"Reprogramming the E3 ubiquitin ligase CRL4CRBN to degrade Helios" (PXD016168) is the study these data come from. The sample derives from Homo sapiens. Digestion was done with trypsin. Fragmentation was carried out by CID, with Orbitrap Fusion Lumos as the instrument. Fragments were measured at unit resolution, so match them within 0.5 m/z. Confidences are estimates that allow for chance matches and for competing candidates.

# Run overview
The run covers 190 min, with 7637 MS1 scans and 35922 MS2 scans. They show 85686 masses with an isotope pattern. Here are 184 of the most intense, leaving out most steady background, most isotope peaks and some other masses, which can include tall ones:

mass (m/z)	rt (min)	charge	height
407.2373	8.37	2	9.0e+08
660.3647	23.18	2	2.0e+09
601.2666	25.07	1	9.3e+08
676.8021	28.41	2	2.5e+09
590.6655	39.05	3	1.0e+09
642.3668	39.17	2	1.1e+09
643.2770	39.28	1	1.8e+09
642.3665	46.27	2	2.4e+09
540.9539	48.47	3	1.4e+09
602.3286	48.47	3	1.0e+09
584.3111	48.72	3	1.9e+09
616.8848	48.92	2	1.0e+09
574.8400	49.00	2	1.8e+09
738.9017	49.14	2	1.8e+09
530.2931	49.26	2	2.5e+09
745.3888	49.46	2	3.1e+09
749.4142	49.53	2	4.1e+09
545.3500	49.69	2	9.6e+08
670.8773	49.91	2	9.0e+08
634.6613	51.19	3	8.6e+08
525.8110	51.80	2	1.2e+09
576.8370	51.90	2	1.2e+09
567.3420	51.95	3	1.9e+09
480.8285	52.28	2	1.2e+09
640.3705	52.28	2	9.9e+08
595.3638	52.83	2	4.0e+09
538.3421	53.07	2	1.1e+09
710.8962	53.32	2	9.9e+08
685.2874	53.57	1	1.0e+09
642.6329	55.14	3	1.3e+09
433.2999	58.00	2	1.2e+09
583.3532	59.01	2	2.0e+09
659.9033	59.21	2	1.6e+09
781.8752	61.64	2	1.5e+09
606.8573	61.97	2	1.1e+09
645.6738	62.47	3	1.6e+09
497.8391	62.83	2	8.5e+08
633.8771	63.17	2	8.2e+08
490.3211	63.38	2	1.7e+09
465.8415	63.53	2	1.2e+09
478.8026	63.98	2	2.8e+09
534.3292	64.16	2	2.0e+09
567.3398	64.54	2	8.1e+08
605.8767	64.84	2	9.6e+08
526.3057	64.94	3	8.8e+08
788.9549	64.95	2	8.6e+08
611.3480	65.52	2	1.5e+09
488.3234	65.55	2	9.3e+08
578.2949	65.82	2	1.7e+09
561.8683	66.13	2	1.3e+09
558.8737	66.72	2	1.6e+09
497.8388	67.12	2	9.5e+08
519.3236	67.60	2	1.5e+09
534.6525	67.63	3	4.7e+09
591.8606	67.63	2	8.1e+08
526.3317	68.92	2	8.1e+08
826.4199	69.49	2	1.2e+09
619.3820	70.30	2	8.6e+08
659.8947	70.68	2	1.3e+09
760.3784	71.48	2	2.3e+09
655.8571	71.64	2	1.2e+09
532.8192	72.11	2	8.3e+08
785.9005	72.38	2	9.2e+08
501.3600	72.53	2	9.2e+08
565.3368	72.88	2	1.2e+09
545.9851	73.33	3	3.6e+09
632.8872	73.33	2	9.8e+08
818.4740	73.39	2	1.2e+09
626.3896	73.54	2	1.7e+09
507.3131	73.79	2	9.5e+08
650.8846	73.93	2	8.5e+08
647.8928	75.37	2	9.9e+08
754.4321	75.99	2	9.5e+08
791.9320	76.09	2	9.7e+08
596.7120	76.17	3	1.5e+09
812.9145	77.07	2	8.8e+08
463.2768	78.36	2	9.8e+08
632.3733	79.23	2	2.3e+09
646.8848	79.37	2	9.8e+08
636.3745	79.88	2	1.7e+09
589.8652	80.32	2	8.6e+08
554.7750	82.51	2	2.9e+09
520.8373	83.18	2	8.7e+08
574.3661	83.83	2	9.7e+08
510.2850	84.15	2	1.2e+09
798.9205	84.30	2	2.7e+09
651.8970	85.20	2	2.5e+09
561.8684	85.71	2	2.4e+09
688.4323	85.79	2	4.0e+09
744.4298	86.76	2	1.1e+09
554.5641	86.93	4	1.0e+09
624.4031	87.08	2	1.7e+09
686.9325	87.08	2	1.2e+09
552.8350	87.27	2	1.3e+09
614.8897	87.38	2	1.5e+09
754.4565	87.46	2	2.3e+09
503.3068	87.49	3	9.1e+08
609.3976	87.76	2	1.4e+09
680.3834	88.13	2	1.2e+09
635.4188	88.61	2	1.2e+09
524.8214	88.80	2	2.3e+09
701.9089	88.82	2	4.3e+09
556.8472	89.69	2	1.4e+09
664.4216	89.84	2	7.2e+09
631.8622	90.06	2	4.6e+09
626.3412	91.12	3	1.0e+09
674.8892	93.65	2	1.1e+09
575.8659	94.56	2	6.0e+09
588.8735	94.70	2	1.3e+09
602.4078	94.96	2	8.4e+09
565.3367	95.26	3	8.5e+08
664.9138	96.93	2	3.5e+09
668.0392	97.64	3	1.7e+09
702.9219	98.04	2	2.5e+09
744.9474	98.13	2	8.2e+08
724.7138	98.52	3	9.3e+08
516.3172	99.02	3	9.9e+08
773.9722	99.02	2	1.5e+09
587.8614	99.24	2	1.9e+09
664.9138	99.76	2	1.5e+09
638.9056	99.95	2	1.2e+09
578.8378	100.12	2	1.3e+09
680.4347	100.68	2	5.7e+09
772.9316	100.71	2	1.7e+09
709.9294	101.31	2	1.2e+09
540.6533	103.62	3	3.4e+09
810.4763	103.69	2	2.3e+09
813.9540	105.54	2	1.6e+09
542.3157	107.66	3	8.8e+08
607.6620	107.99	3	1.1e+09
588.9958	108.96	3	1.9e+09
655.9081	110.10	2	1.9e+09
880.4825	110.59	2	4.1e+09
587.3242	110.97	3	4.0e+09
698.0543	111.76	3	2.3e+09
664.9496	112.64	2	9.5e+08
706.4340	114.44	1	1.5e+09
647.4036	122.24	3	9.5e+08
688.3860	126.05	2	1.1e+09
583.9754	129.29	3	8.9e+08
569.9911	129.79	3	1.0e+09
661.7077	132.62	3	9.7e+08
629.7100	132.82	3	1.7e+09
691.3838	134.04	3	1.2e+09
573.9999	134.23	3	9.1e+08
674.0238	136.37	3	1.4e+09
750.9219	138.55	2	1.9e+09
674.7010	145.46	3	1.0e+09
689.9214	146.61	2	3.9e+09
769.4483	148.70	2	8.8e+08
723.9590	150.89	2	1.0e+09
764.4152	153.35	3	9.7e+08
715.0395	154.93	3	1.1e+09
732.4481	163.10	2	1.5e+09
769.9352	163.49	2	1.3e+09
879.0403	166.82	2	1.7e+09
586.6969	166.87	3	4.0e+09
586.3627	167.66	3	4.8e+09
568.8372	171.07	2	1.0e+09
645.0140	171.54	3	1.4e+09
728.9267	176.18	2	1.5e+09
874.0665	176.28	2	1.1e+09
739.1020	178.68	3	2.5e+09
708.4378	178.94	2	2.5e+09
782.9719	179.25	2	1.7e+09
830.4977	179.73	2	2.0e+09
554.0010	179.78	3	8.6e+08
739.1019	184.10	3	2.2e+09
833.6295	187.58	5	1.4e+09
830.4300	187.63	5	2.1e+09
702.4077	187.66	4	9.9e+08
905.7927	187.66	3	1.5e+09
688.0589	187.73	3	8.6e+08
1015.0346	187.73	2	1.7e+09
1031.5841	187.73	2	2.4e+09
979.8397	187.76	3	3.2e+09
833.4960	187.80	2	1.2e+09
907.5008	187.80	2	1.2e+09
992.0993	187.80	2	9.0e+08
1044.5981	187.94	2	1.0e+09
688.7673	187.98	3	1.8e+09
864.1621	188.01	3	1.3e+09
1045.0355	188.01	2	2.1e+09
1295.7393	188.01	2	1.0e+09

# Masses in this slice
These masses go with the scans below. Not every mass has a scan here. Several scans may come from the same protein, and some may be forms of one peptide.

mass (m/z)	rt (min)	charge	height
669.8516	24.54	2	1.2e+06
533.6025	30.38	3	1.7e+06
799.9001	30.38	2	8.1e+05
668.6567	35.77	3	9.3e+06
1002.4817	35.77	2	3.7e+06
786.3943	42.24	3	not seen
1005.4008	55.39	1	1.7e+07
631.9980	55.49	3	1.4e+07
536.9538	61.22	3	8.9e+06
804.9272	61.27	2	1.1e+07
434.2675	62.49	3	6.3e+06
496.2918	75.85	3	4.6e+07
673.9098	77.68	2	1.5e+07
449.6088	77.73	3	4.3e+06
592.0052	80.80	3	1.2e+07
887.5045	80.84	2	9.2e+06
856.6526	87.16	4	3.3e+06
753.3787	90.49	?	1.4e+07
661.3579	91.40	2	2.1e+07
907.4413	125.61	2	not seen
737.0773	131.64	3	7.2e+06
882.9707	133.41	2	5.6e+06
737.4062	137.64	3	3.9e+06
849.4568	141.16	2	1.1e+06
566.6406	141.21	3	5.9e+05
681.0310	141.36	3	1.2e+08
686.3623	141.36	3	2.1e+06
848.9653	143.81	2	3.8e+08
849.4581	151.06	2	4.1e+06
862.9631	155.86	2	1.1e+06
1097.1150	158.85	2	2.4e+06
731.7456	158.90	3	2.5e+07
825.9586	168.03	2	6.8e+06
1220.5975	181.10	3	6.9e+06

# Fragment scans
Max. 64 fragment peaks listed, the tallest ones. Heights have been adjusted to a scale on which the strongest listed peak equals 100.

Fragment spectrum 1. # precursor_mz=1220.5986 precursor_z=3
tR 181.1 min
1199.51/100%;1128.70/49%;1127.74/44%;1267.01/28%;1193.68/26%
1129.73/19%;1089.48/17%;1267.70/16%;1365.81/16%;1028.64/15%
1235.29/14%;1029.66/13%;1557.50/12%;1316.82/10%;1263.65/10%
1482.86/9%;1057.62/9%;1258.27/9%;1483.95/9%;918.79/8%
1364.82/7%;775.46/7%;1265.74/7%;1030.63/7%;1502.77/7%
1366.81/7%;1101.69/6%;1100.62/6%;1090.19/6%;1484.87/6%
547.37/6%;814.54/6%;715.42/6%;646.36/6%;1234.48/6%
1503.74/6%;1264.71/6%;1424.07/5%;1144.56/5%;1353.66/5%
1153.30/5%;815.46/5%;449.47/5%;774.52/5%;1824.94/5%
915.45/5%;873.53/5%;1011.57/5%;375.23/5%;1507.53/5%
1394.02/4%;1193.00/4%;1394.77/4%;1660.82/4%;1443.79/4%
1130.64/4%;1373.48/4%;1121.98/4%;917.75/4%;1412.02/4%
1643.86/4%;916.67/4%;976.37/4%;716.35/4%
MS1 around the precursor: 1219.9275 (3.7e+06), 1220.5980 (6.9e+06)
Peak assignments: none made
Sequences that fit: unassigned

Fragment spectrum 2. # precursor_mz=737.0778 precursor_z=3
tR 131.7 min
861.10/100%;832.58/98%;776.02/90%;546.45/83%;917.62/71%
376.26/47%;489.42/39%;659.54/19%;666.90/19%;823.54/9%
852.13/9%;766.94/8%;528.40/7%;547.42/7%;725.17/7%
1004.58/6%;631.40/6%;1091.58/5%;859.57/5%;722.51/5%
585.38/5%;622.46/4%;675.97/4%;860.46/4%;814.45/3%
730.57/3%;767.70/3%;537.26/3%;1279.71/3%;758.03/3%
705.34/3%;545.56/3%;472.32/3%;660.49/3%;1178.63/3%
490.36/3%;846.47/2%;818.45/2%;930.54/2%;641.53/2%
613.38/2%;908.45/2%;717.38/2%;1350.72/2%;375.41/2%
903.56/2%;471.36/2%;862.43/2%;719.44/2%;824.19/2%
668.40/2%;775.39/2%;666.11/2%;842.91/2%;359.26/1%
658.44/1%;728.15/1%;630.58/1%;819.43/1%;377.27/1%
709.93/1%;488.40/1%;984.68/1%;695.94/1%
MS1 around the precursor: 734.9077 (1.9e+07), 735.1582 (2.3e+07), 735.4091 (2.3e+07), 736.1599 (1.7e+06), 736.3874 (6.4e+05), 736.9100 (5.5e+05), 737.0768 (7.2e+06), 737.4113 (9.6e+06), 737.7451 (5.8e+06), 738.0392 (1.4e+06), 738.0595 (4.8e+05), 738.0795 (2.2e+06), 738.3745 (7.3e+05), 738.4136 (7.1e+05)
Peak assignments: 376.26 = y1, 489.42 = y2, 546.45 = y3, 659.54 = y4, 730.57 = y5, 859.57 = y6, 930.54 = y7, 585.38 = b3, 846.47 = b5, 903.56 = b6, 1004.58 = b7, 1091.58 = b8, 1178.63 = b9, 1279.71 = b10, 1350.72 = b11, 675.97 = b11(2+), 776.02 = b13(2+), 832.58 = b14(2+), 861.10 = b15(2+), 917.62 = b16(2+), 528.40 = y3-H2O, 641.53 = y4-H2O, 631.40 = b10-H2O(2+), 666.90 = b11-H2O(2+), 766.94 = b13-H2O(2+), 823.54 = b14-H2O(2+), 852.13 = b15-H2O(2+), 818.45 = a5, 377.27 = y1 13C, 490.36 = y2 13C, 547.42 = y3 13C, 660.49 = y4 13C
Sequences that fit:
1. (+229.16)-ELLM(+15.99)NGTSSTAEAIGLK(+229.16) [99%]
Source protein: Double-stranded RNA-binding protein Staufen homolog 2 (STAU2, Q9NUL3)

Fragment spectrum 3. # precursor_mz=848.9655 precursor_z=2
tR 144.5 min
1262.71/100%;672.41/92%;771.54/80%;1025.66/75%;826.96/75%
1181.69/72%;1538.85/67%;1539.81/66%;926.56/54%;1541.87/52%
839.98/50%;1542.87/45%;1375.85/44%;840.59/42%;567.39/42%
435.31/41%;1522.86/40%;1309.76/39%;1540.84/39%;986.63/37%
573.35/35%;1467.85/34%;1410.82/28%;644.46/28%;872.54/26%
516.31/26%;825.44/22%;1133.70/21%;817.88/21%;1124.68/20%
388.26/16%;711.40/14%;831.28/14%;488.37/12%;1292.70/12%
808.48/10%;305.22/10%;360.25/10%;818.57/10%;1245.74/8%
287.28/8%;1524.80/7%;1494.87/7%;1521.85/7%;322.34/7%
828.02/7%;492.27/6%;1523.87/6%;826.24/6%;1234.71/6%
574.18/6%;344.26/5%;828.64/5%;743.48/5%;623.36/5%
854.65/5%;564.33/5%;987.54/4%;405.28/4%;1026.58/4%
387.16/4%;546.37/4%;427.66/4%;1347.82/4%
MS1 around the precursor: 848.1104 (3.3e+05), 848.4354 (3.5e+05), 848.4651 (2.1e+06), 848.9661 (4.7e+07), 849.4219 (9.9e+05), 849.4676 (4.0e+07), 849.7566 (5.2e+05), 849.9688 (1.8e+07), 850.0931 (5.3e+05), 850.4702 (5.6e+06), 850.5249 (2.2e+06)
Peak assignments: 322.34 = y2, 435.31 = y3, 564.33 = y4, 711.40 = y5, 825.44 = y6, 926.56 = y7, 1025.66 = y8, 1124.68 = y9, 1181.69 = y10, 1309.76 = y11, 1410.82 = y12, 287.28 = b1, 388.26 = b2, 516.31 = b3, 573.35 = b4, 672.41 = b5, 771.54 = b6, 872.54 = b7, 986.63 = b8, 1133.70 = b9, 1262.71 = b10, 1375.85 = b11, 1522.86 = b12, 305.22 = y2-NH3, 546.37 = y4-H2O, 808.48 = y6-NH3, 1292.70 = y11-NH3, 854.65 = b7-H2O, 1245.74 = b10-NH3, 360.25 = a2, 488.37 = a3, 644.46 = a5, 743.48 = a6, 1234.71 = a10, 1347.82 = a11, 1494.87 = a12, 839.98 = parent-H2O(2+), 574.18 = b4 13C, 826.24 = y6 13C, 987.54 = b8 13C, 1026.58 = y8 13C, 1523.87 = b12 13C
Sequences that fit:
1. (+229.16)-GTQGVVTNFEIFR [99%]
Source protein: Eukaryotic translation initiation factor 3 subunit B (EIF3B, P55884)

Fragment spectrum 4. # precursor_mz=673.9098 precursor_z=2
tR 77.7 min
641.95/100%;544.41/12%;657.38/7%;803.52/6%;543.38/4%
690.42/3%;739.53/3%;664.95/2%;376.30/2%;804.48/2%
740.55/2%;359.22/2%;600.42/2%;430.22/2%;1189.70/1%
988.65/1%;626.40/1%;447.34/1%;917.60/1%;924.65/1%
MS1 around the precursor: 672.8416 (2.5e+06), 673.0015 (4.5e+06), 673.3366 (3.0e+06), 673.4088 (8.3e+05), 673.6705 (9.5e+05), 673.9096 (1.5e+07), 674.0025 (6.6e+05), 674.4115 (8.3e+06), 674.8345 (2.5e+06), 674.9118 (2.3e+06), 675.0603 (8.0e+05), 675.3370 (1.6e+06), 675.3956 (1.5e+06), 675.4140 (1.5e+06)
Peak assignments: 376.30 = y1, 447.34 = y2, 544.41 = y3, 657.38 = y4, 543.38 = b3, 690.42 = b4, 803.52 = b5, 664.95 = parent-H2O(2+)
Sequences that fit:
1. (+229.16)-EALM(+15.99)IPAK(+229.16) [99%]
Source protein: Adenosine deaminase 2 (ADA2, Q9NZK5)

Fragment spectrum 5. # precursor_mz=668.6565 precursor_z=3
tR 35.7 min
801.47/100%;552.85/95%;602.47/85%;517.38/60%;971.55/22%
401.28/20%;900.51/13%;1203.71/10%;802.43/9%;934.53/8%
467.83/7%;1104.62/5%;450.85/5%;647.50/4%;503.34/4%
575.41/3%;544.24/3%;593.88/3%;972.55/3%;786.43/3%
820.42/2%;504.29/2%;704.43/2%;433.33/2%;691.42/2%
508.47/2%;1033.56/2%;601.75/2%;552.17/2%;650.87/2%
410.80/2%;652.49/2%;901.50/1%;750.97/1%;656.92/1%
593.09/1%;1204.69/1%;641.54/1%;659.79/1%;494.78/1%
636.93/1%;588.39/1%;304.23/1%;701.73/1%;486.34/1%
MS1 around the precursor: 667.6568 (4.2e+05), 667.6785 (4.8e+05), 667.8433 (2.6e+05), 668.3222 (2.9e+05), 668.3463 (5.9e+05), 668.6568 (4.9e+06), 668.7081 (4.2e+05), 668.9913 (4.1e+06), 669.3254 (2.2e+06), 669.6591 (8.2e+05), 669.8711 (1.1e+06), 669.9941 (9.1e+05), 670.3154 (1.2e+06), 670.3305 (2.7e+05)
Peak assignments: 304.23 = y2, 433.33 = y3, 575.41 = y5, 704.43 = y6, 801.47 = y7, 401.28 = y7(2+), 900.51 = y8, 450.85 = y8(2+), 971.55 = y9, 691.42 = b4, 820.42 = b5, 934.53 = b6, 467.83 = b6(2+), 1033.56 = b7, 517.38 = b7(2+), 1104.62 = b8, 552.85 = b8(2+), 1203.71 = b9, 602.47 = b9(2+), 786.43 = b13(2+), 901.50 = y8 13C, 972.55 = y9 13C, 1204.69 = b9 13C
Sequences that fit:
1. (+229.16)-M(+15.99)QDAENVAVPEAAEER [99%]
Source protein: Eukaryotic translation initiation factor 3 subunit B (EIF3B, P55884)

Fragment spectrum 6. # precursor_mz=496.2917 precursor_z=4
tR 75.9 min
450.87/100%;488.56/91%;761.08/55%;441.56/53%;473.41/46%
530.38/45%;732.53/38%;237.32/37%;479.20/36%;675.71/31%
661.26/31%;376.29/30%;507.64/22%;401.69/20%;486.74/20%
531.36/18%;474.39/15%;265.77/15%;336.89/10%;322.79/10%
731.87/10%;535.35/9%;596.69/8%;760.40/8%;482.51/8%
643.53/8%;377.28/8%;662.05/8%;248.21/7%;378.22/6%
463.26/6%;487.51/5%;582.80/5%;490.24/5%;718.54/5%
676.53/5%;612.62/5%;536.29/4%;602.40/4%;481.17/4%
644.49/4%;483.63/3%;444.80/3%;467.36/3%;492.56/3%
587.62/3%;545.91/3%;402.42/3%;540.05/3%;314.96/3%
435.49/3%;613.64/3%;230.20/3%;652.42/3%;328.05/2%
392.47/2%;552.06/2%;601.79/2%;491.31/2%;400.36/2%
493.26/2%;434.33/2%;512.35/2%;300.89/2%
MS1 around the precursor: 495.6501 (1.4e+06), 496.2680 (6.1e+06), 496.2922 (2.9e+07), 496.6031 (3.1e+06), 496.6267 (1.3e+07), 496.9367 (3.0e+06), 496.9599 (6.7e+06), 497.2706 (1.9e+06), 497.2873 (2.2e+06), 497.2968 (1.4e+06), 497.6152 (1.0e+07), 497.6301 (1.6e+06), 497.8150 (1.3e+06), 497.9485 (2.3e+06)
Peak assignments: none made
Sequences that fit: unassigned

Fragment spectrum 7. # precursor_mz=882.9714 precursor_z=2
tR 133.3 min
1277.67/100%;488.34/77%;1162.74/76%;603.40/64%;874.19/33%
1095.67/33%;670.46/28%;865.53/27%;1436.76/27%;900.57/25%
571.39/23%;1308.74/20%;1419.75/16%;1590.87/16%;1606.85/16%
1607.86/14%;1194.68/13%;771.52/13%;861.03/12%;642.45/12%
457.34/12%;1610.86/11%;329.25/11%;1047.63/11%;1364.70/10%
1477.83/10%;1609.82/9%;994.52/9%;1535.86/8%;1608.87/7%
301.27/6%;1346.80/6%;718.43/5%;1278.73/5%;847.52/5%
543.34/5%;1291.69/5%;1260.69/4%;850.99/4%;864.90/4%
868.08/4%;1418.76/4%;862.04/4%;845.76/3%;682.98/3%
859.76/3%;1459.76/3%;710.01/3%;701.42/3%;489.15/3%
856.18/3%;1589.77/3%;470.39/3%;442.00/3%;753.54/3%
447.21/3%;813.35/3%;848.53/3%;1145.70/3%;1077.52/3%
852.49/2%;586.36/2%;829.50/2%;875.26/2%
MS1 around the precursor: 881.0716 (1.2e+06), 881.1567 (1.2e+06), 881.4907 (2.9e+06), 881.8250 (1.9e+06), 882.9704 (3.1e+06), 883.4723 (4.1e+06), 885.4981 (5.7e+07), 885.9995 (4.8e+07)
Peak assignments: 488.34 = y4, 603.40 = y5, 718.43 = y6, 865.53 = y7, 994.52 = y8, 1095.67 = y9, 1194.68 = y10, 1308.74 = y11, 1436.76 = y12, 329.25 = b1, 457.34 = b2, 571.39 = b3, 670.46 = b4, 771.52 = b5, 900.57 = b6, 1047.63 = b7, 1162.74 = b8, 1277.67 = b9, 1364.70 = b10, 1477.83 = b11, 1590.87 = b12, 470.39 = y4-H2O, 586.36 = y5-NH3, 701.42 = y6-NH3, 847.52 = y7-H2O, 1077.52 = y9-H2O, 1291.69 = y11-NH3, 1418.76 = y12-H2O, 1419.75 = y12-NH3, 710.01 = y12-H2O(2+), 753.54 = b5-H2O, 1145.70 = b8-NH3, 1260.69 = b9-NH3, 1346.80 = b10-H2O, 1459.76 = b11-H2O, 301.27 = a1, 543.34 = a3, 642.45 = a4, 874.19 = parent-H2O(2+), 489.15 = y4 13C, 1278.73 = b9 13C
Sequences that fit:
1. (+229.16)-VQNVTEFDDSLLR [99%]
Source protein: Adenosine deaminase 2 (ADA2, Q9NZK5)

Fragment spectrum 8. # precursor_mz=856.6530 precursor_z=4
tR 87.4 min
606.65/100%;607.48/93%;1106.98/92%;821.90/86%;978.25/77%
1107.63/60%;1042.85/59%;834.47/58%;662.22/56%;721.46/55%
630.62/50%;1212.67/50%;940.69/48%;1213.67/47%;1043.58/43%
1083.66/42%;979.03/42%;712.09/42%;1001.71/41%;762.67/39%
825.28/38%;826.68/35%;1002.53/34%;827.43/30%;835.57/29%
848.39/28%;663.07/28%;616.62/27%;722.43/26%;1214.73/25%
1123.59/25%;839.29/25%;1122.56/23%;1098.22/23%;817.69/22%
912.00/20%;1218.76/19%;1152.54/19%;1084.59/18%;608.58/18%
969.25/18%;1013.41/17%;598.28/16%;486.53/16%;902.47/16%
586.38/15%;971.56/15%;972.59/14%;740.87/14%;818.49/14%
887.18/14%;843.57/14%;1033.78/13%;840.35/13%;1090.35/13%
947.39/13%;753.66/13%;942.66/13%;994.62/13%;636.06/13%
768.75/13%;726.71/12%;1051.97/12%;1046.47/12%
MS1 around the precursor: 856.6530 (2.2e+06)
Peak assignments: 721.46 = y6, 971.56 = y8, 486.53 = y8(2+), 1212.67 = y11, 843.57 = y15(2+), 887.18 = y16(2+), 1001.71 = y18(2+), 586.38 = b4, 994.62 = b7, 1122.56 = b8, 630.62 = b9(2+), 712.09 = b10(2+), 826.68 = b12(2+), 978.25 = b15(2+), 1042.85 = b16(2+), 1106.98 = b17(2+), 834.47 = y7 or b6, 722.43 = y6 13C, 1213.67 = y11 13C
Sequences that fit:
1. (+229.16)-GIGETFC(+57.02)QHYTQSTDEQPGSHIDFAVNR [99%]
Source protein: Retinoblastoma-like protein 1 (RBL1, P28749)

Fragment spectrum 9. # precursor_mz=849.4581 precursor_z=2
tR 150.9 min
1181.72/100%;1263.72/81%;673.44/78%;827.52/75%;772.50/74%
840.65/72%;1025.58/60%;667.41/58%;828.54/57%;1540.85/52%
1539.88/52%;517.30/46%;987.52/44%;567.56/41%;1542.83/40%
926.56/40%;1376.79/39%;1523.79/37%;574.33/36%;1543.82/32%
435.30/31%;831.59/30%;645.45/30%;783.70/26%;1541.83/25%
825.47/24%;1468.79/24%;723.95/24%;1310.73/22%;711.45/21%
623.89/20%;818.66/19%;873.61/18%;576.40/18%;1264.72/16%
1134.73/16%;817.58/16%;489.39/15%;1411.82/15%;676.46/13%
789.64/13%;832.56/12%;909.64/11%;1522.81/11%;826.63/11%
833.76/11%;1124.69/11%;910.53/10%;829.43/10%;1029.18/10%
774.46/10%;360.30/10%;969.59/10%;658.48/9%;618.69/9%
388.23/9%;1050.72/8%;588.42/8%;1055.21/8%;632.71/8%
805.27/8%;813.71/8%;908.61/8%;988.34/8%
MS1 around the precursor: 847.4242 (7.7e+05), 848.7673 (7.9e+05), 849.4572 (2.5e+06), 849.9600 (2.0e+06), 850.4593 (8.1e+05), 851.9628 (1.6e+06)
Against scan 3, the neutral mass is about 0.99 Da heavier. The peaks in common include that scan's b2, y3, y5, y6, y7, y8, y9 and y10.
Peak assignments: 435.30 = y3, 711.45 = y5, 825.47 = y6, 926.56 = y7, 1025.58 = y8, 1124.69 = y9, 1181.72 = y10, 1310.73 = y11, 1411.82 = y12, 388.23 = b2, 517.30 = b3, 574.33 = b4, 673.44 = b5, 772.50 = b6, 873.61 = b7, 987.52 = b8, 1134.73 = b9, 1263.72 = b10, 1376.79 = b11, 1523.79 = b12, 908.61 = y7-H2O, 969.59 = b8-H2O, 360.30 = a2, 489.39 = a3, 645.45 = a5, 840.65 = parent-H2O(2+), 826.63 = y6 13C, 988.34 = b8 13C, 1264.72 = b10 13C
Sequences that fit:
1. (+229.16)-GTQ(+0.98)GVVTNFEIFR [99%]
Source protein: Eukaryotic translation initiation factor 3 subunit B (EIF3B, P55884)

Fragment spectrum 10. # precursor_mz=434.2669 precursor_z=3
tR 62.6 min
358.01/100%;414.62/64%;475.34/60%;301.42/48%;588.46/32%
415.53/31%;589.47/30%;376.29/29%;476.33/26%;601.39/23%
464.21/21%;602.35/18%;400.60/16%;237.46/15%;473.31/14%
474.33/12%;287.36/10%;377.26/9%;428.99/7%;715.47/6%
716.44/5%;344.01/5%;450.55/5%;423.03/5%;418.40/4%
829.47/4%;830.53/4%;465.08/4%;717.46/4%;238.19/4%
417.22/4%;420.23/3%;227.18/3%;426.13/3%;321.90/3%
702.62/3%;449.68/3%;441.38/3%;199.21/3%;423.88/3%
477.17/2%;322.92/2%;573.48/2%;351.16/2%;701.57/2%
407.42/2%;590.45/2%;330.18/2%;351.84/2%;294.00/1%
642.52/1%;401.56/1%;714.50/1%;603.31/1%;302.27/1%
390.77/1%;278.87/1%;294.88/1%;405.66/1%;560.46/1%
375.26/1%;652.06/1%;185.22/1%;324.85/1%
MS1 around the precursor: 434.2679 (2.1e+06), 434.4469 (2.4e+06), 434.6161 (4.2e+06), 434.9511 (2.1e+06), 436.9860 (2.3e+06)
Peak assignments: 376.29 = y1, 473.31 = y2, 237.46 = y2(2+), 829.47 = y5, 414.62 = b5(2+), 358.01 = b4(2+) or y4(2+), 377.26 = y1 13C
Sequences that fit:
1. (+229.16)-LENEIPK(+229.16) [35%]
2. (+229.16)-DQLLPEK(+229.16) [15%]
3. (+229.16)-ILEENPK(+229.16) [15%]
4. something else [35%]

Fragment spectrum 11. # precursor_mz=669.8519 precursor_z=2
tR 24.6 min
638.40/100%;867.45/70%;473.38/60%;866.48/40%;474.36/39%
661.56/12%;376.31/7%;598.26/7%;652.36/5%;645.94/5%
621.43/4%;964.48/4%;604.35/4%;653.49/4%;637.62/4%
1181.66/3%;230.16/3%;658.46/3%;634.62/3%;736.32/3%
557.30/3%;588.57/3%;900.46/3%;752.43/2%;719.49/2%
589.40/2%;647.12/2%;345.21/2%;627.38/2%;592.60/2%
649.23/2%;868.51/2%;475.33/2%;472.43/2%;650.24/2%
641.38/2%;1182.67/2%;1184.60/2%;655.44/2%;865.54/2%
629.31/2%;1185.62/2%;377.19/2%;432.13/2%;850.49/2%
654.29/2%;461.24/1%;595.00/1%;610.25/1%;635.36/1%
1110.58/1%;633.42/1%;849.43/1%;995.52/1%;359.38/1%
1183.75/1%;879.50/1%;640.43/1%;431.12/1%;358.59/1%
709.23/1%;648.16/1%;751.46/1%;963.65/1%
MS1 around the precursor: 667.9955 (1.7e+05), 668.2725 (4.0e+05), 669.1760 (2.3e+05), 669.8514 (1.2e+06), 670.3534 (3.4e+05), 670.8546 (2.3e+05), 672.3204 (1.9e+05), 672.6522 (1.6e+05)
Peak assignments: 473.38 = y2, 345.21 = b1, 866.48 = b5
Sequences that fit:
1. (+229.16)-DENYDPK(+229.16) [99%]
Source protein: Zinc finger and BTB domain-containing protein 24 (ZBTB24, O43167)

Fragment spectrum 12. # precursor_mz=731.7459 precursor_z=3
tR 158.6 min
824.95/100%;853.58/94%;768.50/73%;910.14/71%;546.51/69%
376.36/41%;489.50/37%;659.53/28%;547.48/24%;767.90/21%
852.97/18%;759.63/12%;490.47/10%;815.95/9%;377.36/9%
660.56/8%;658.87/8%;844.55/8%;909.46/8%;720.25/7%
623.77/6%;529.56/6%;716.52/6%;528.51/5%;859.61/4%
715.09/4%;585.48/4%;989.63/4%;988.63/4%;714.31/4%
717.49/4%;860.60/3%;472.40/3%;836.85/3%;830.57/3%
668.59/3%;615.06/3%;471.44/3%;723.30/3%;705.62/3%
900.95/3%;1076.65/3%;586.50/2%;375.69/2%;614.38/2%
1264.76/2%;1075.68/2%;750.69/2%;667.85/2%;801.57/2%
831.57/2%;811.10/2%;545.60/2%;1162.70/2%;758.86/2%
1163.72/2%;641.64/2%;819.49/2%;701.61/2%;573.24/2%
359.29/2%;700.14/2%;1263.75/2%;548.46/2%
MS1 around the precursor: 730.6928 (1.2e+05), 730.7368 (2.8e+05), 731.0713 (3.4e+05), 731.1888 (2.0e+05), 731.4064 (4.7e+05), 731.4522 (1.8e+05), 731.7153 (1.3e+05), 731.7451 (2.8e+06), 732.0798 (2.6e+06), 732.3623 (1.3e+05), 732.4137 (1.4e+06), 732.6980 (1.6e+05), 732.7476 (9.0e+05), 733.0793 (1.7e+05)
Against scan 2, the neutral mass is about 16.00 Da lighter. The peaks in common include scan 2's b3, y1, y2, y3, y4 and y6. Moved by the same mass: that scan's b5 to 830.57, b7 to 988.63, b8 to 1075.68, b9 to 1162.70, b10 to 1263.75.
Peak assignments: 376.36 = y1, 489.50 = y2, 546.51 = y3, 659.53 = y4, 859.61 = y6, 585.48 = b3, 716.52 = b4, 830.57 = b5, 988.63 = b7, 1075.68 = b8, 1162.70 = b9, 1263.75 = b10, 667.85 = b11(2+), 767.90 = b13(2+), 852.97 = b15(2+), 471.44 = y2-H2O, 528.51 = y3-H2O, 658.87 = b11-H2O(2+), 377.36 = y1 13C, 490.47 = y2 13C, 547.48 = y3 13C, 660.56 = y4 13C, 1163.72 = b9 13C
Sequences that fit:
1. (+229.16)-ELLMNGTSSTAEAIGLK(+229.16) [99%]
Source protein: Double-stranded RNA-binding protein Staufen homolog 2 (STAU2, Q9NUL3)

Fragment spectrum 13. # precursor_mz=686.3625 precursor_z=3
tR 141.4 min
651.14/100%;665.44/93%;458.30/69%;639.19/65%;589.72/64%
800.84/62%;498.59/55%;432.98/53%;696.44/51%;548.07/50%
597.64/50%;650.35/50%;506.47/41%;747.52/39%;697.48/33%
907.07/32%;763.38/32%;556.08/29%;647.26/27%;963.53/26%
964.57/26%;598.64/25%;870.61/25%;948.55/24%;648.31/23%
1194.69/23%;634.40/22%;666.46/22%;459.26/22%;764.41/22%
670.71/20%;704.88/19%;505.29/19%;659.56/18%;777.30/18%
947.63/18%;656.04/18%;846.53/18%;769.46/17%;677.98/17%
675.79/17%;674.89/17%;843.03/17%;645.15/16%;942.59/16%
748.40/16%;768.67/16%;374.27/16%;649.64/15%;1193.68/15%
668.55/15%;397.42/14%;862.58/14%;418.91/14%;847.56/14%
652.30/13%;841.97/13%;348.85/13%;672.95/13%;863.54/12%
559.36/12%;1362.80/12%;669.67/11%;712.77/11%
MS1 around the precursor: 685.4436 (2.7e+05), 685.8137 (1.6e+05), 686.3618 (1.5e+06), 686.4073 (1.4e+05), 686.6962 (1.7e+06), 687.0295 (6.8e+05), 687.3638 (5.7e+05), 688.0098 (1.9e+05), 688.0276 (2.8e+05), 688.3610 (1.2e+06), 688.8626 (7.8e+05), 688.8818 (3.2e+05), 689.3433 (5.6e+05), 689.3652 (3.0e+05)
Peak assignments: 374.27 = y4, 505.29 = y5, 634.40 = y6, 747.52 = y7, 947.63 = y9, 1193.68 = y11, 597.64 = y11(2+), 800.84 = y15(2+), 458.30 = b2, 559.36 = b3, 696.44 = b4, 348.85 = b4(2+), 397.42 = b5(2+), 432.98 = b6(2+), 506.47 = b7(2+), 556.08 = b8(2+), 656.04 = b10(2+), 712.77 = b11(2+), 777.30 = b12(2+), 846.53 = y8 or b6-H2O, 459.26 = b2 13C, 748.40 = y7 13C
Sequences that fit:
1. (+229.16)-LDTHPAM(+15.99)VTVLEMGAAR [65%]
2. (+229.16)-LDTHPAMVTVLEM(+15.99)GAAR [30%]
Source protein: Heat shock protein 75 kDa, mitochondrial (TRAP1, Q12931)

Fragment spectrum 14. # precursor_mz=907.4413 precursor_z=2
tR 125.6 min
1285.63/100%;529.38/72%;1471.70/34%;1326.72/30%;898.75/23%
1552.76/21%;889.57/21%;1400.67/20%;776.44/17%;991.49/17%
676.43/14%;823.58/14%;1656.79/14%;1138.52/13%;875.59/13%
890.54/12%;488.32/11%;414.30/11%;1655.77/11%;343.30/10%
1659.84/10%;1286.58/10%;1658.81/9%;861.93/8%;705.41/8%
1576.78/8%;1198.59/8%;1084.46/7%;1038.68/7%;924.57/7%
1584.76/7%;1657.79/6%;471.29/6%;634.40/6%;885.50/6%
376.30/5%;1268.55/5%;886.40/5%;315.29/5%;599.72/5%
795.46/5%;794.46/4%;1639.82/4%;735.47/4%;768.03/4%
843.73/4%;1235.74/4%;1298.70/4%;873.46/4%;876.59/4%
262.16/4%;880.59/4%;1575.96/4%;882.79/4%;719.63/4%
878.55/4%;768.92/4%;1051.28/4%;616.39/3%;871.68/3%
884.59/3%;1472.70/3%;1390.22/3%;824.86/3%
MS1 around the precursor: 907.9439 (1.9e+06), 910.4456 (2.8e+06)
Peak assignments: 262.16 = y2, 488.32 = y4, 616.39 = y5, 776.44 = y6, 991.49 = y8, 1138.52 = y9, 1285.63 = y10, 1400.67 = y11, 1471.70 = y12, 343.30 = b1, 414.30 = b2, 529.38 = b3, 676.43 = b4, 823.58 = b5, 924.57 = b6, 1038.68 = b7, 1198.59 = b8, 1326.72 = b9, 1552.76 = b11, 1639.82 = b12, 471.29 = y4-NH3, 873.46 = y7-NH3, 1268.55 = y10-NH3, 315.29 = a1, 795.46 = a5, 1298.70 = a9, 898.75 = parent-H2O(2+), 1286.58 = y10 13C, 1472.70 = y12 13C
Sequences that fit:
1. (+229.16)-LADFFTNC(+57.02)QPESR [99%]
Source protein: GDNF family receptor alpha-1 (GFRA1, P56159)

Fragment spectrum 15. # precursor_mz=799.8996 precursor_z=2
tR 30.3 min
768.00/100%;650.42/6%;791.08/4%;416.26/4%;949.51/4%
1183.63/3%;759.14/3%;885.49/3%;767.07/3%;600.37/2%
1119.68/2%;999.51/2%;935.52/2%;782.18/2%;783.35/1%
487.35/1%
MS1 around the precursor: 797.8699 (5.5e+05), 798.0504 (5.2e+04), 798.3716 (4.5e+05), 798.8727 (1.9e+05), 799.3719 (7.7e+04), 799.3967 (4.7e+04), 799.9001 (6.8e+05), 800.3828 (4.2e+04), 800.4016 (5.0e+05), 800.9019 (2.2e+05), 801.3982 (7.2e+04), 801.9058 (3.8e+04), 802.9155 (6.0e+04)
Peak assignments: 650.42 = y3, 999.51 = y6, 1183.63 = y8, 416.26 = b2, 487.35 = b3, 600.37 = b4, 949.51 = b7, 791.08 = parent-H2O(2+)
Sequences that fit:
1. (+229.16)-ADALSM(+15.99)DNC(+57.02)K(+229.16) [90%]
Source protein: DnaJ homolog subfamily B member 14 (DNAJB14, Q8TBM8)

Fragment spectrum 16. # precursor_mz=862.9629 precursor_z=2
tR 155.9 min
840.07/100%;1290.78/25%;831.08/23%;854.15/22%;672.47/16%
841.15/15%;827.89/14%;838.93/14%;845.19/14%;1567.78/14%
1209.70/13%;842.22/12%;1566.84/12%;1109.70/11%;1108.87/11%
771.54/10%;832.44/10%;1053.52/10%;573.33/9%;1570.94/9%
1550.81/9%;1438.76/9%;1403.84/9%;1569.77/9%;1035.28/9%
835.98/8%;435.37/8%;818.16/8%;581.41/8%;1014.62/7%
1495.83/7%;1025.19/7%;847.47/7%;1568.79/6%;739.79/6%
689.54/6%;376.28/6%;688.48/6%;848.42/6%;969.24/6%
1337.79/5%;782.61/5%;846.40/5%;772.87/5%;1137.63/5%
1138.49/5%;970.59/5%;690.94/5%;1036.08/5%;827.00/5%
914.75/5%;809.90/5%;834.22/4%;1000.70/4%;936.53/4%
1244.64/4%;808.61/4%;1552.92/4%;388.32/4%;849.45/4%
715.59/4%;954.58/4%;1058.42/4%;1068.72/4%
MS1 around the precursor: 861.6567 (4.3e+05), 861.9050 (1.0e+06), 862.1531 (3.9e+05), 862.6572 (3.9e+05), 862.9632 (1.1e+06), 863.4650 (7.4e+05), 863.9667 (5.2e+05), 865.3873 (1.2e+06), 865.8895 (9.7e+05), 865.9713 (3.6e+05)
Compared with scan 3, this peptide measures about 27.99 Da heavier. The peaks in common include that scan's b2, b4, b5, b6 and y3. Shifted by that mass: that scan's b8 to 1014.62, b10 to 1290.78, b11 to 1403.84, b12 to 1550.81, y7 to 954.58.
Peak assignments: 435.37 = y3, 954.58 = y7, 1053.52 = y8, 1209.70 = y10, 1337.79 = y11, 1438.76 = y12, 388.32 = b2, 573.33 = b4, 672.47 = b5, 771.54 = b6, 1014.62 = b8, 1290.78 = b10, 1403.84 = b11, 1550.81 = b12, 936.53 = y7-H2O, 854.15 = parent-H2O(2+)
Sequences that fit:
1. (+229.16)-GTQGVVT(+27.99)NFEIFR [85%]
2. something else [15%]
Source protein: Eukaryotic translation initiation factor 3 subunit B (EIF3B, P55884)

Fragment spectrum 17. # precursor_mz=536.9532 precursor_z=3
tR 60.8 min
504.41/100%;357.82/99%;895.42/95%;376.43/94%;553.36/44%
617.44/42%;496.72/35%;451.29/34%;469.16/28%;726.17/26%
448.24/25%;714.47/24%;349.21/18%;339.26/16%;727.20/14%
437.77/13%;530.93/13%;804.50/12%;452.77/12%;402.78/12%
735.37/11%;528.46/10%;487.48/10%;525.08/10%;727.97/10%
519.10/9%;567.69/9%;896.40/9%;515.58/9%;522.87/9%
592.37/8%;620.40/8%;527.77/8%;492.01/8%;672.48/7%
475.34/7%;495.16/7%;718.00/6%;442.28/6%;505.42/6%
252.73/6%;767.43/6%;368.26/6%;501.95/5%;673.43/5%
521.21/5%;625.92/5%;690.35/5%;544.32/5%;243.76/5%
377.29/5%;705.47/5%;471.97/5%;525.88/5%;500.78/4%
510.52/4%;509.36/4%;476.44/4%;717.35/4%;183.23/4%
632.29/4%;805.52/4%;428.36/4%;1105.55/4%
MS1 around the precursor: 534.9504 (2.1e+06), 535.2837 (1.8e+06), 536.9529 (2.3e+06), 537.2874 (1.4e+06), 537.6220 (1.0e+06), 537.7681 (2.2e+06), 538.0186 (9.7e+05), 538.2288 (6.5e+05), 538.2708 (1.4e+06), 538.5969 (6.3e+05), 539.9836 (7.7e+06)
Peak assignments: 376.43 = y1, 504.41 = y2, 252.73 = y2(2+), 617.44 = y3, 714.47 = y4, 357.82 = y4(2+), 437.77 = y5(2+), 620.40 = b3, 735.37 = b4, 368.26 = b4(2+), 895.42 = b5, 448.24 = b5(2+), 496.72 = b6(2+), 1105.55 = b7, 553.36 = b7(2+), 717.35 = b4-H2O, 544.32 = b7-H2O(2+), 592.37 = a3, 377.29 = y1 13C, 505.42 = y2 13C, 896.40 = b5 13C
Sequences that fit:
1. (+229.16)-DFQDC(+57.02)PLQK(+229.16) [99%]
Source protein: Protein GPR108 (GPR108, Q9NPR9)

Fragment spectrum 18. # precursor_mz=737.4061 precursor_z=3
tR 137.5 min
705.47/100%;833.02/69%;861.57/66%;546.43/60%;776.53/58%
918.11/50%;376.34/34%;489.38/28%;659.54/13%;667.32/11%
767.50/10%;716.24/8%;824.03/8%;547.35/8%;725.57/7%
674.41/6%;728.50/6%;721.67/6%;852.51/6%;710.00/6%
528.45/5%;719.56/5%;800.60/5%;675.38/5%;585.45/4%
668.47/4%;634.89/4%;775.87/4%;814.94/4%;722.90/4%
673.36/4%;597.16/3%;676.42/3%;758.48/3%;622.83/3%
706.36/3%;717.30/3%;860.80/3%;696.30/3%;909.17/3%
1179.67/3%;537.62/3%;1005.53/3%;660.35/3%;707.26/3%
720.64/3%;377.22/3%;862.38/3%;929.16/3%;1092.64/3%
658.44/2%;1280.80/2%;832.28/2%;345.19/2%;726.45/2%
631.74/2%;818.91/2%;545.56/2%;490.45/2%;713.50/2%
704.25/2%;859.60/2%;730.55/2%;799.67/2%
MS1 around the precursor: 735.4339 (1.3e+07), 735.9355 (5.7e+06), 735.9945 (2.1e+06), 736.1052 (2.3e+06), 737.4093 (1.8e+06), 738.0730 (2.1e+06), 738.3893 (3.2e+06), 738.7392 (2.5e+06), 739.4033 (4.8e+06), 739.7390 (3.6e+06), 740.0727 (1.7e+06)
Against scan 2, the neutral mass is about 0.98 Da heavier. Recurring here: that scan's b15(2+), b16(2+), y1, y2, y3, y4, y5 and y6.
Peak assignments: 376.34 = y1, 489.38 = y2, 546.43 = y3, 659.54 = y4, 730.55 = y5, 859.60 = y6, 585.45 = b3, 1005.53 = b7, 1092.64 = b8, 1179.67 = b9, 1280.80 = b10, 776.53 = b13(2+), 833.02 = b14(2+), 861.57 = b15(2+), 918.11 = b16(2+), 528.45 = y3-H2O, 713.50 = y5-NH3, 667.32 = b11-H2O(2+), 767.50 = b13-H2O(2+), 824.03 = b14-H2O(2+), 377.22 = y1 13C, 490.45 = y2 13C, 547.35 = y3 13C, 660.35 = y4 13C
Sequences that fit:
1. (+229.16)-ELLM(+15.99)N(+0.98)GTSSTAEAIGLK(+229.16) [95%]
Source protein: Double-stranded RNA-binding protein Staufen homolog 2 (STAU2, Q9NUL3)

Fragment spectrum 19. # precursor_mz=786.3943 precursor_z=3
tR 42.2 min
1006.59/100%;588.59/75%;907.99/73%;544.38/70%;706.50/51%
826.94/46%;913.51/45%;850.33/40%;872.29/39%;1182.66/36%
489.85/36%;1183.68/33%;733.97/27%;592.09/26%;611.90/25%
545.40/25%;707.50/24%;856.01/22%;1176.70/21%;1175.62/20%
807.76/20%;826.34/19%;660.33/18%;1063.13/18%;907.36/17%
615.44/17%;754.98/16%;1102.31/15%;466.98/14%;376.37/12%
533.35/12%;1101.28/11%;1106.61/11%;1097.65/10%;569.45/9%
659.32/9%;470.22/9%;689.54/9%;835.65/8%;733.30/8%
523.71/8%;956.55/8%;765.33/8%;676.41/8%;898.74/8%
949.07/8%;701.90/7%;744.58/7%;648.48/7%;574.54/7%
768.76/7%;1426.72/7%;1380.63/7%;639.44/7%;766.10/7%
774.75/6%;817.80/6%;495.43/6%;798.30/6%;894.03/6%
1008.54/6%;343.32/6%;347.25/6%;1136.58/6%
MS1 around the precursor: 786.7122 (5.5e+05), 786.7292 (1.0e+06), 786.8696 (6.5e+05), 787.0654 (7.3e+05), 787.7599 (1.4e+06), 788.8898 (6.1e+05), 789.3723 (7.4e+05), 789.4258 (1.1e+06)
Peak assignments: 376.37 = y1, 544.38 = y3, 615.44 = y4, 744.58 = y5, 956.55 = y7, 1182.66 = y9, 592.09 = y9(2+), 826.34 = y14(2+), 343.32 = b1, 569.45 = b3, 706.50 = b4, 466.98 = b6(2+), 495.43 = b7(2+), 1175.62 = b9, 588.59 = b9(2+), 807.76 = b13(2+), 872.29 = b14(2+), 907.36 = b15(2+), 545.40 = y3 13C, 707.50 = b4 13C, 1183.68 = y9 13C
Sequences that fit:
1. (+229.16)-LPEHPEGGEPED(-18.01)DEAPAK(+229.16) [40%]
2. (+229.16)-LPEHPEGGEPEDD(-18.01)EAPAK(+229.16) [40%]
3. (+229.16)-LPEHPEGGEPE(-18.01)DDEAPAK(+229.16) [5%]
Source protein: Cell growth-regulating nucleolar protein (LYAR, Q9NX58)

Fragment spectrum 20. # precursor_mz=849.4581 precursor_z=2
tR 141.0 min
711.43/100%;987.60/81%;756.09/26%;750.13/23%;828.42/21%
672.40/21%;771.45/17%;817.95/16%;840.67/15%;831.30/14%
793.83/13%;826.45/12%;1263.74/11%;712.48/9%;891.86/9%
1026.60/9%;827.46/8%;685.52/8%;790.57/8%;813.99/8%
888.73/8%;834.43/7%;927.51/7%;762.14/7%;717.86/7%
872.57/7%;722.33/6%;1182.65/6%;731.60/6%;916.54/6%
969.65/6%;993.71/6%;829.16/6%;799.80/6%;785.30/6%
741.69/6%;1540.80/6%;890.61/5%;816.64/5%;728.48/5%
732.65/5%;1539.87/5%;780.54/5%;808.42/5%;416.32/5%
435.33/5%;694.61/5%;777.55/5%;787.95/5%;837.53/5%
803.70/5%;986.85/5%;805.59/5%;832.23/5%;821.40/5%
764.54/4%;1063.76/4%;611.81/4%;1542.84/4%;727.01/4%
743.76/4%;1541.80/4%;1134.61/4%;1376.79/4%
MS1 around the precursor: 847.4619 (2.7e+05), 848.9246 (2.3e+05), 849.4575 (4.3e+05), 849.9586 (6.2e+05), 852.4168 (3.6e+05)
Same precursor as scan 9, but 10 min earlier. A modification may sit on another residue here, which would move the fragments between the two sites. The peaks in common include that scan's b8, b9, b10, b11, y3 and y5.
Peak assignments: 435.33 = y3, 711.43 = y5, 826.45 = y6, 927.51 = y7, 1026.60 = y8, 1182.65 = y10, 672.40 = b5, 771.45 = b6, 872.57 = b7, 987.60 = b8, 1134.61 = b9, 1263.74 = b10, 1376.79 = b11, 808.42 = y6-H2O, 969.65 = b8-H2O, 840.67 = parent-H2O(2+), 712.48 = y5 13C, 827.46 = y6 13C
Sequences that fit:
1. (+229.16)-GTQGVVTN(+0.98)FEIFR [99%]
Source protein: Eukaryotic translation initiation factor 3 subunit B (EIF3B, P55884)

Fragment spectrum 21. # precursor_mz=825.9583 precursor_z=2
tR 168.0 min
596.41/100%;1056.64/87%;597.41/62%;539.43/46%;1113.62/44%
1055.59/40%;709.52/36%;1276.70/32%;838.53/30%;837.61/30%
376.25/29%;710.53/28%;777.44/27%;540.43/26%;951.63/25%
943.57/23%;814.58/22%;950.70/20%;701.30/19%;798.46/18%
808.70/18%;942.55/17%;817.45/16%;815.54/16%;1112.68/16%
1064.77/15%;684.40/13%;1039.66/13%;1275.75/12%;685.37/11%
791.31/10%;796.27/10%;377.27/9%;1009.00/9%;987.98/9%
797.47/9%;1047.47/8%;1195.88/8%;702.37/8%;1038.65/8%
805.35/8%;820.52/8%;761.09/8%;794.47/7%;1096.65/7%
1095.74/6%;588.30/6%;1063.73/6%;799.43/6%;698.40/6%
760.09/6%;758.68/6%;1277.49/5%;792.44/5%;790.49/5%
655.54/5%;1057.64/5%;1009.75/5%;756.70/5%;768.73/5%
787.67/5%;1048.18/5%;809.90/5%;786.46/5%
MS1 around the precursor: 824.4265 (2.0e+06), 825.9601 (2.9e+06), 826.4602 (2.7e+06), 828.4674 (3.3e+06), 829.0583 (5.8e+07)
Peak assignments: 376.25 = y1, 539.43 = y2, 596.41 = y3, 709.52 = y4, 837.61 = y5, 950.70 = y6, 1063.73 = y7, 588.30 = b6, 701.30 = b7, 814.58 = b8, 942.55 = b9, 1055.59 = b10, 1112.68 = b11, 1275.75 = b12, 820.52 = y5-NH3, 684.40 = b7-NH3, 1038.65 = b10-NH3, 1095.74 = b11-NH3, 786.46 = a8, 377.27 = y1 13C, 702.37 = b7 13C
Sequences that fit:
1. NAAEAMLLQLGYK(+229.16) [99%]
Source protein: Double-stranded RNA-binding protein Staufen homolog 2 (STAU2, Q9NUL3)

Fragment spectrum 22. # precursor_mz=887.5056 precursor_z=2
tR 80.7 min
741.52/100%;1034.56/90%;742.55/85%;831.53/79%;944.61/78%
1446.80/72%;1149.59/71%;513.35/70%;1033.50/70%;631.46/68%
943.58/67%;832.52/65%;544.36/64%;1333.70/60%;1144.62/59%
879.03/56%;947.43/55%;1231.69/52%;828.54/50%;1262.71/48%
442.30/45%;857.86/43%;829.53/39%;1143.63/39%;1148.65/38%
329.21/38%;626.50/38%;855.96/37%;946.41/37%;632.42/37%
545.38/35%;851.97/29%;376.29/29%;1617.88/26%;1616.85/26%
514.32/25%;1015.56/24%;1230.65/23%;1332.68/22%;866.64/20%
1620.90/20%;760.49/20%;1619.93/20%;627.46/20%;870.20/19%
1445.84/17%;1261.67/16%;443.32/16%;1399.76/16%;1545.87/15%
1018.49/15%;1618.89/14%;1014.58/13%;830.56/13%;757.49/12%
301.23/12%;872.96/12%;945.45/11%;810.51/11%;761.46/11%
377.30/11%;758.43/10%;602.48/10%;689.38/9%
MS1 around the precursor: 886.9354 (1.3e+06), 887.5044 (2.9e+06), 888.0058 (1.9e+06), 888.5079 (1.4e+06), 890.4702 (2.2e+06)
Peak assignments: 376.29 = y1, 544.36 = y3, 631.46 = y4, 760.49 = y5, 831.53 = y6, 946.41 = y7, 1033.50 = y8, 1148.65 = y9, 1261.67 = y10, 1332.68 = y11, 1445.84 = y12, 329.21 = b1, 442.30 = b2, 513.35 = b3, 626.50 = b4, 741.52 = b5, 828.54 = b6, 943.58 = b7, 1014.58 = b8, 1143.63 = b9, 1230.65 = b10, 1015.56 = y8-H2O, 810.51 = b6-H2O, 301.23 = a1, 443.32 = b2 13C, 514.32 = b3 13C, 627.46 = b4 13C, 632.42 = y4 13C, 761.46 = y5 13C
Sequences that fit:
1. (+229.16)-VIAIDSDAESPAK(+229.16) [99%]
Source protein: Retinoblastoma-like protein 1 (RBL1, P28749)

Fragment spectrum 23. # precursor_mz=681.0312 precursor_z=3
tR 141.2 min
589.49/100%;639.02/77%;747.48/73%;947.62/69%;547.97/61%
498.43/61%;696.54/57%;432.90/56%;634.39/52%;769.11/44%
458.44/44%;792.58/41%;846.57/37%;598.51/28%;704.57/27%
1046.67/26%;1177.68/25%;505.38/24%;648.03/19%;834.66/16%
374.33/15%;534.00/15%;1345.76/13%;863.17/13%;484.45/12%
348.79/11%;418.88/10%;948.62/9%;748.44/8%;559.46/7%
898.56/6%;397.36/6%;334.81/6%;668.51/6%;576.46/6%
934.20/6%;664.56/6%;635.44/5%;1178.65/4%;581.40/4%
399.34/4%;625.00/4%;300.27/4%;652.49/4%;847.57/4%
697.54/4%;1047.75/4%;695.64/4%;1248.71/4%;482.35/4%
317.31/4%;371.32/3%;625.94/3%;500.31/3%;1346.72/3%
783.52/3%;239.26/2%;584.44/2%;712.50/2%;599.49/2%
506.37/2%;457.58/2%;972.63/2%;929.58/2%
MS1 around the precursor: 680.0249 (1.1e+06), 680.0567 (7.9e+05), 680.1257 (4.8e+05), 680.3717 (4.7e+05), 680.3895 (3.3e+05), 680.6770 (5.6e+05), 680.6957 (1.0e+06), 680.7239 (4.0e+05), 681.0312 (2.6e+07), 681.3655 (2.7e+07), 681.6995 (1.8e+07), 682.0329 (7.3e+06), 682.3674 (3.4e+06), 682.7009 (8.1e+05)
Peak assignments: 317.31 = y3, 374.33 = y4, 505.38 = y5, 634.39 = y6, 747.48 = y7, 846.57 = y8, 947.62 = y9, 1046.67 = y10, 1177.68 = y11, 589.49 = y11(2+), 1248.71 = y12, 625.00 = y12(2+), 1345.76 = y13, 792.58 = y15(2+), 458.44 = b2, 559.46 = b3, 696.54 = b4, 348.79 = b4(2+), 397.36 = b5(2+), 432.90 = b6(2+), 498.43 = b7(2+), 547.97 = b8(2+), 598.51 = b9(2+), 648.03 = b10(2+), 704.57 = b11(2+), 769.11 = b12(2+), 834.66 = b13(2+), 863.17 = b14(2+), 898.56 = b15(2+), 934.20 = b16(2+), 300.27 = y3-NH3, 929.58 = y9-H2O, 664.56 = y13-H2O(2+), 783.52 = y15-H2O(2+), 639.02 = b10-H2O(2+), 695.64 = b11-H2O(2+), 668.51 = a4, 506.37 = y5 13C, 635.44 = y6 13C, 697.54 = b4 13C, 748.44 = y7 13C, 847.57 = y8 13C, 948.62 = y9 13C, 1047.75 = y10 13C, 1178.65 = y11 13C, 1346.72 = y13 13C
Sequences that fit:
1. (+229.16)-LDTHPAMVTVLEMGAAR [99%]
Source protein: Heat shock protein 75 kDa, mitochondrial (TRAP1, Q12931)

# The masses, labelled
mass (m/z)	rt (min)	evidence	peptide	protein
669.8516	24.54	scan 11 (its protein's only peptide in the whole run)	(+229.16)-DENYDPK(+229.16)	ZBTB24 (rests on one peptide)
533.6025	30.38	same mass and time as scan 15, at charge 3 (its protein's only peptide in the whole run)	(+229.16)-ADALSM(+15.99)DNC(+57.02)K(+229.16)	DNAJB14 (rests on one peptide)
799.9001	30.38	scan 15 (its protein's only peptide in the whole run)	(+229.16)-ADALSM(+15.99)DNC(+57.02)K(+229.16)	DNAJB14 (rests on one peptide)
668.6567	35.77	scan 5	(+229.16)-M(+15.99)QDAENVAVPEAAEER	EIF3B
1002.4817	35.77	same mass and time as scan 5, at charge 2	(+229.16)-M(+15.99)QDAENVAVPEAAEER	EIF3B
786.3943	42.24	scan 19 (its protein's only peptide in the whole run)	(+229.16)-LPEHPEGGEPED(-18.01)DEAPAK(+229.16) (site uncertain)	LYAR (rests on one peptide)
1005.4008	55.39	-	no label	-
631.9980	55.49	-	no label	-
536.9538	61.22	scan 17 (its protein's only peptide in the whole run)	(+229.16)-DFQDC(+57.02)PLQK(+229.16)	GPR108 (rests on one peptide)
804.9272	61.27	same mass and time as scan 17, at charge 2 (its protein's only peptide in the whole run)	(+229.16)-DFQDC(+57.02)PLQK(+229.16)	GPR108 (rests on one peptide)
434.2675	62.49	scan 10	(+229.16)-LENEIPK(+229.16) (only a guess)	-
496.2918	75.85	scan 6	no label	-
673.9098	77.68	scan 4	(+229.16)-EALM(+15.99)IPAK(+229.16)	ADA2
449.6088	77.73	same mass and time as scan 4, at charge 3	(+229.16)-EALM(+15.99)IPAK(+229.16)	ADA2
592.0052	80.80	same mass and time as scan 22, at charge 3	(+229.16)-VIAIDSDAESPAK(+229.16)	RBL1
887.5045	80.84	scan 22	(+229.16)-VIAIDSDAESPAK(+229.16)	RBL1
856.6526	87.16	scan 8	(+229.16)-GIGETFC(+57.02)QHYTQSTDEQPGSHIDFAVNR	RBL1
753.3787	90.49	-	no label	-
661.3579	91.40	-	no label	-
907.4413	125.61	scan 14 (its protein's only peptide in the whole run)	(+229.16)-LADFFTNC(+57.02)QPESR	GFRA1 (rests on one peptide)
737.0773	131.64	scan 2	(+229.16)-ELLM(+15.99)NGTSSTAEAIGLK(+229.16)	STAU2
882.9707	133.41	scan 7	(+229.16)-VQNVTEFDDSLLR	ADA2
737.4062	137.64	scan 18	(+229.16)-ELLM(+15.99)N(+0.98)GTSSTAEAIGLK(+229.16)	STAU2
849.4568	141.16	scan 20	(+229.16)-GTQGVVTN(+0.98)FEIFR	EIF3B
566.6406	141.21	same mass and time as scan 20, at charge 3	(+229.16)-GTQGVVTN(+0.98)FEIFR	EIF3B
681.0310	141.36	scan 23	(+229.16)-LDTHPAMVTVLEMGAAR	TRAP1
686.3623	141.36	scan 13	(+229.16)-LDTHPAM(+15.99)VTVLEMGAAR (site uncertain)	TRAP1
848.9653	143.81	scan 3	(+229.16)-GTQGVVTNFEIFR	EIF3B
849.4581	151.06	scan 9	(+229.16)-GTQ(+0.98)GVVTNFEIFR	EIF3B
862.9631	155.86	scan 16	(+229.16)-GTQGVVT(+27.99)NFEIFR	EIF3B
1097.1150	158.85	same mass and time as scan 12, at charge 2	(+229.16)-ELLMNGTSSTAEAIGLK(+229.16)	STAU2
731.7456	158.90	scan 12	(+229.16)-ELLMNGTSSTAEAIGLK(+229.16)	STAU2
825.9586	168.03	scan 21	NAAEAMLLQLGYK(+229.16)	STAU2
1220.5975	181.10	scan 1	no label	-

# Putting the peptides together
- Scans 2, 12, 18 and 21: 2 peptides of Double-stranded RNA-binding protein Staufen homolog 2 (STAU2, Q9NUL3). These scans cover residues 364-376 and 467-483 of its 570 residues.
- Scans 3, 5, 9, 16 and 20: 2 peptides of Eukaryotic translation initiation factor 3 subunit B (EIF3B, P55884). These scans cover residues 1-16 and 536-548 of its 814 residues.
- Scans 4 and 7: 2 peptides of Adenosine deaminase 2 (ADA2, Q9NZK5). These scans cover residues 172-184 and 339-346 of its 511 residues.
- Scans 8 and 22: 2 peptides of Retinoblastoma-like protein 1 (RBL1, P28749). These scans cover residues 433-460 and 1032-1044 of its 1068 residues.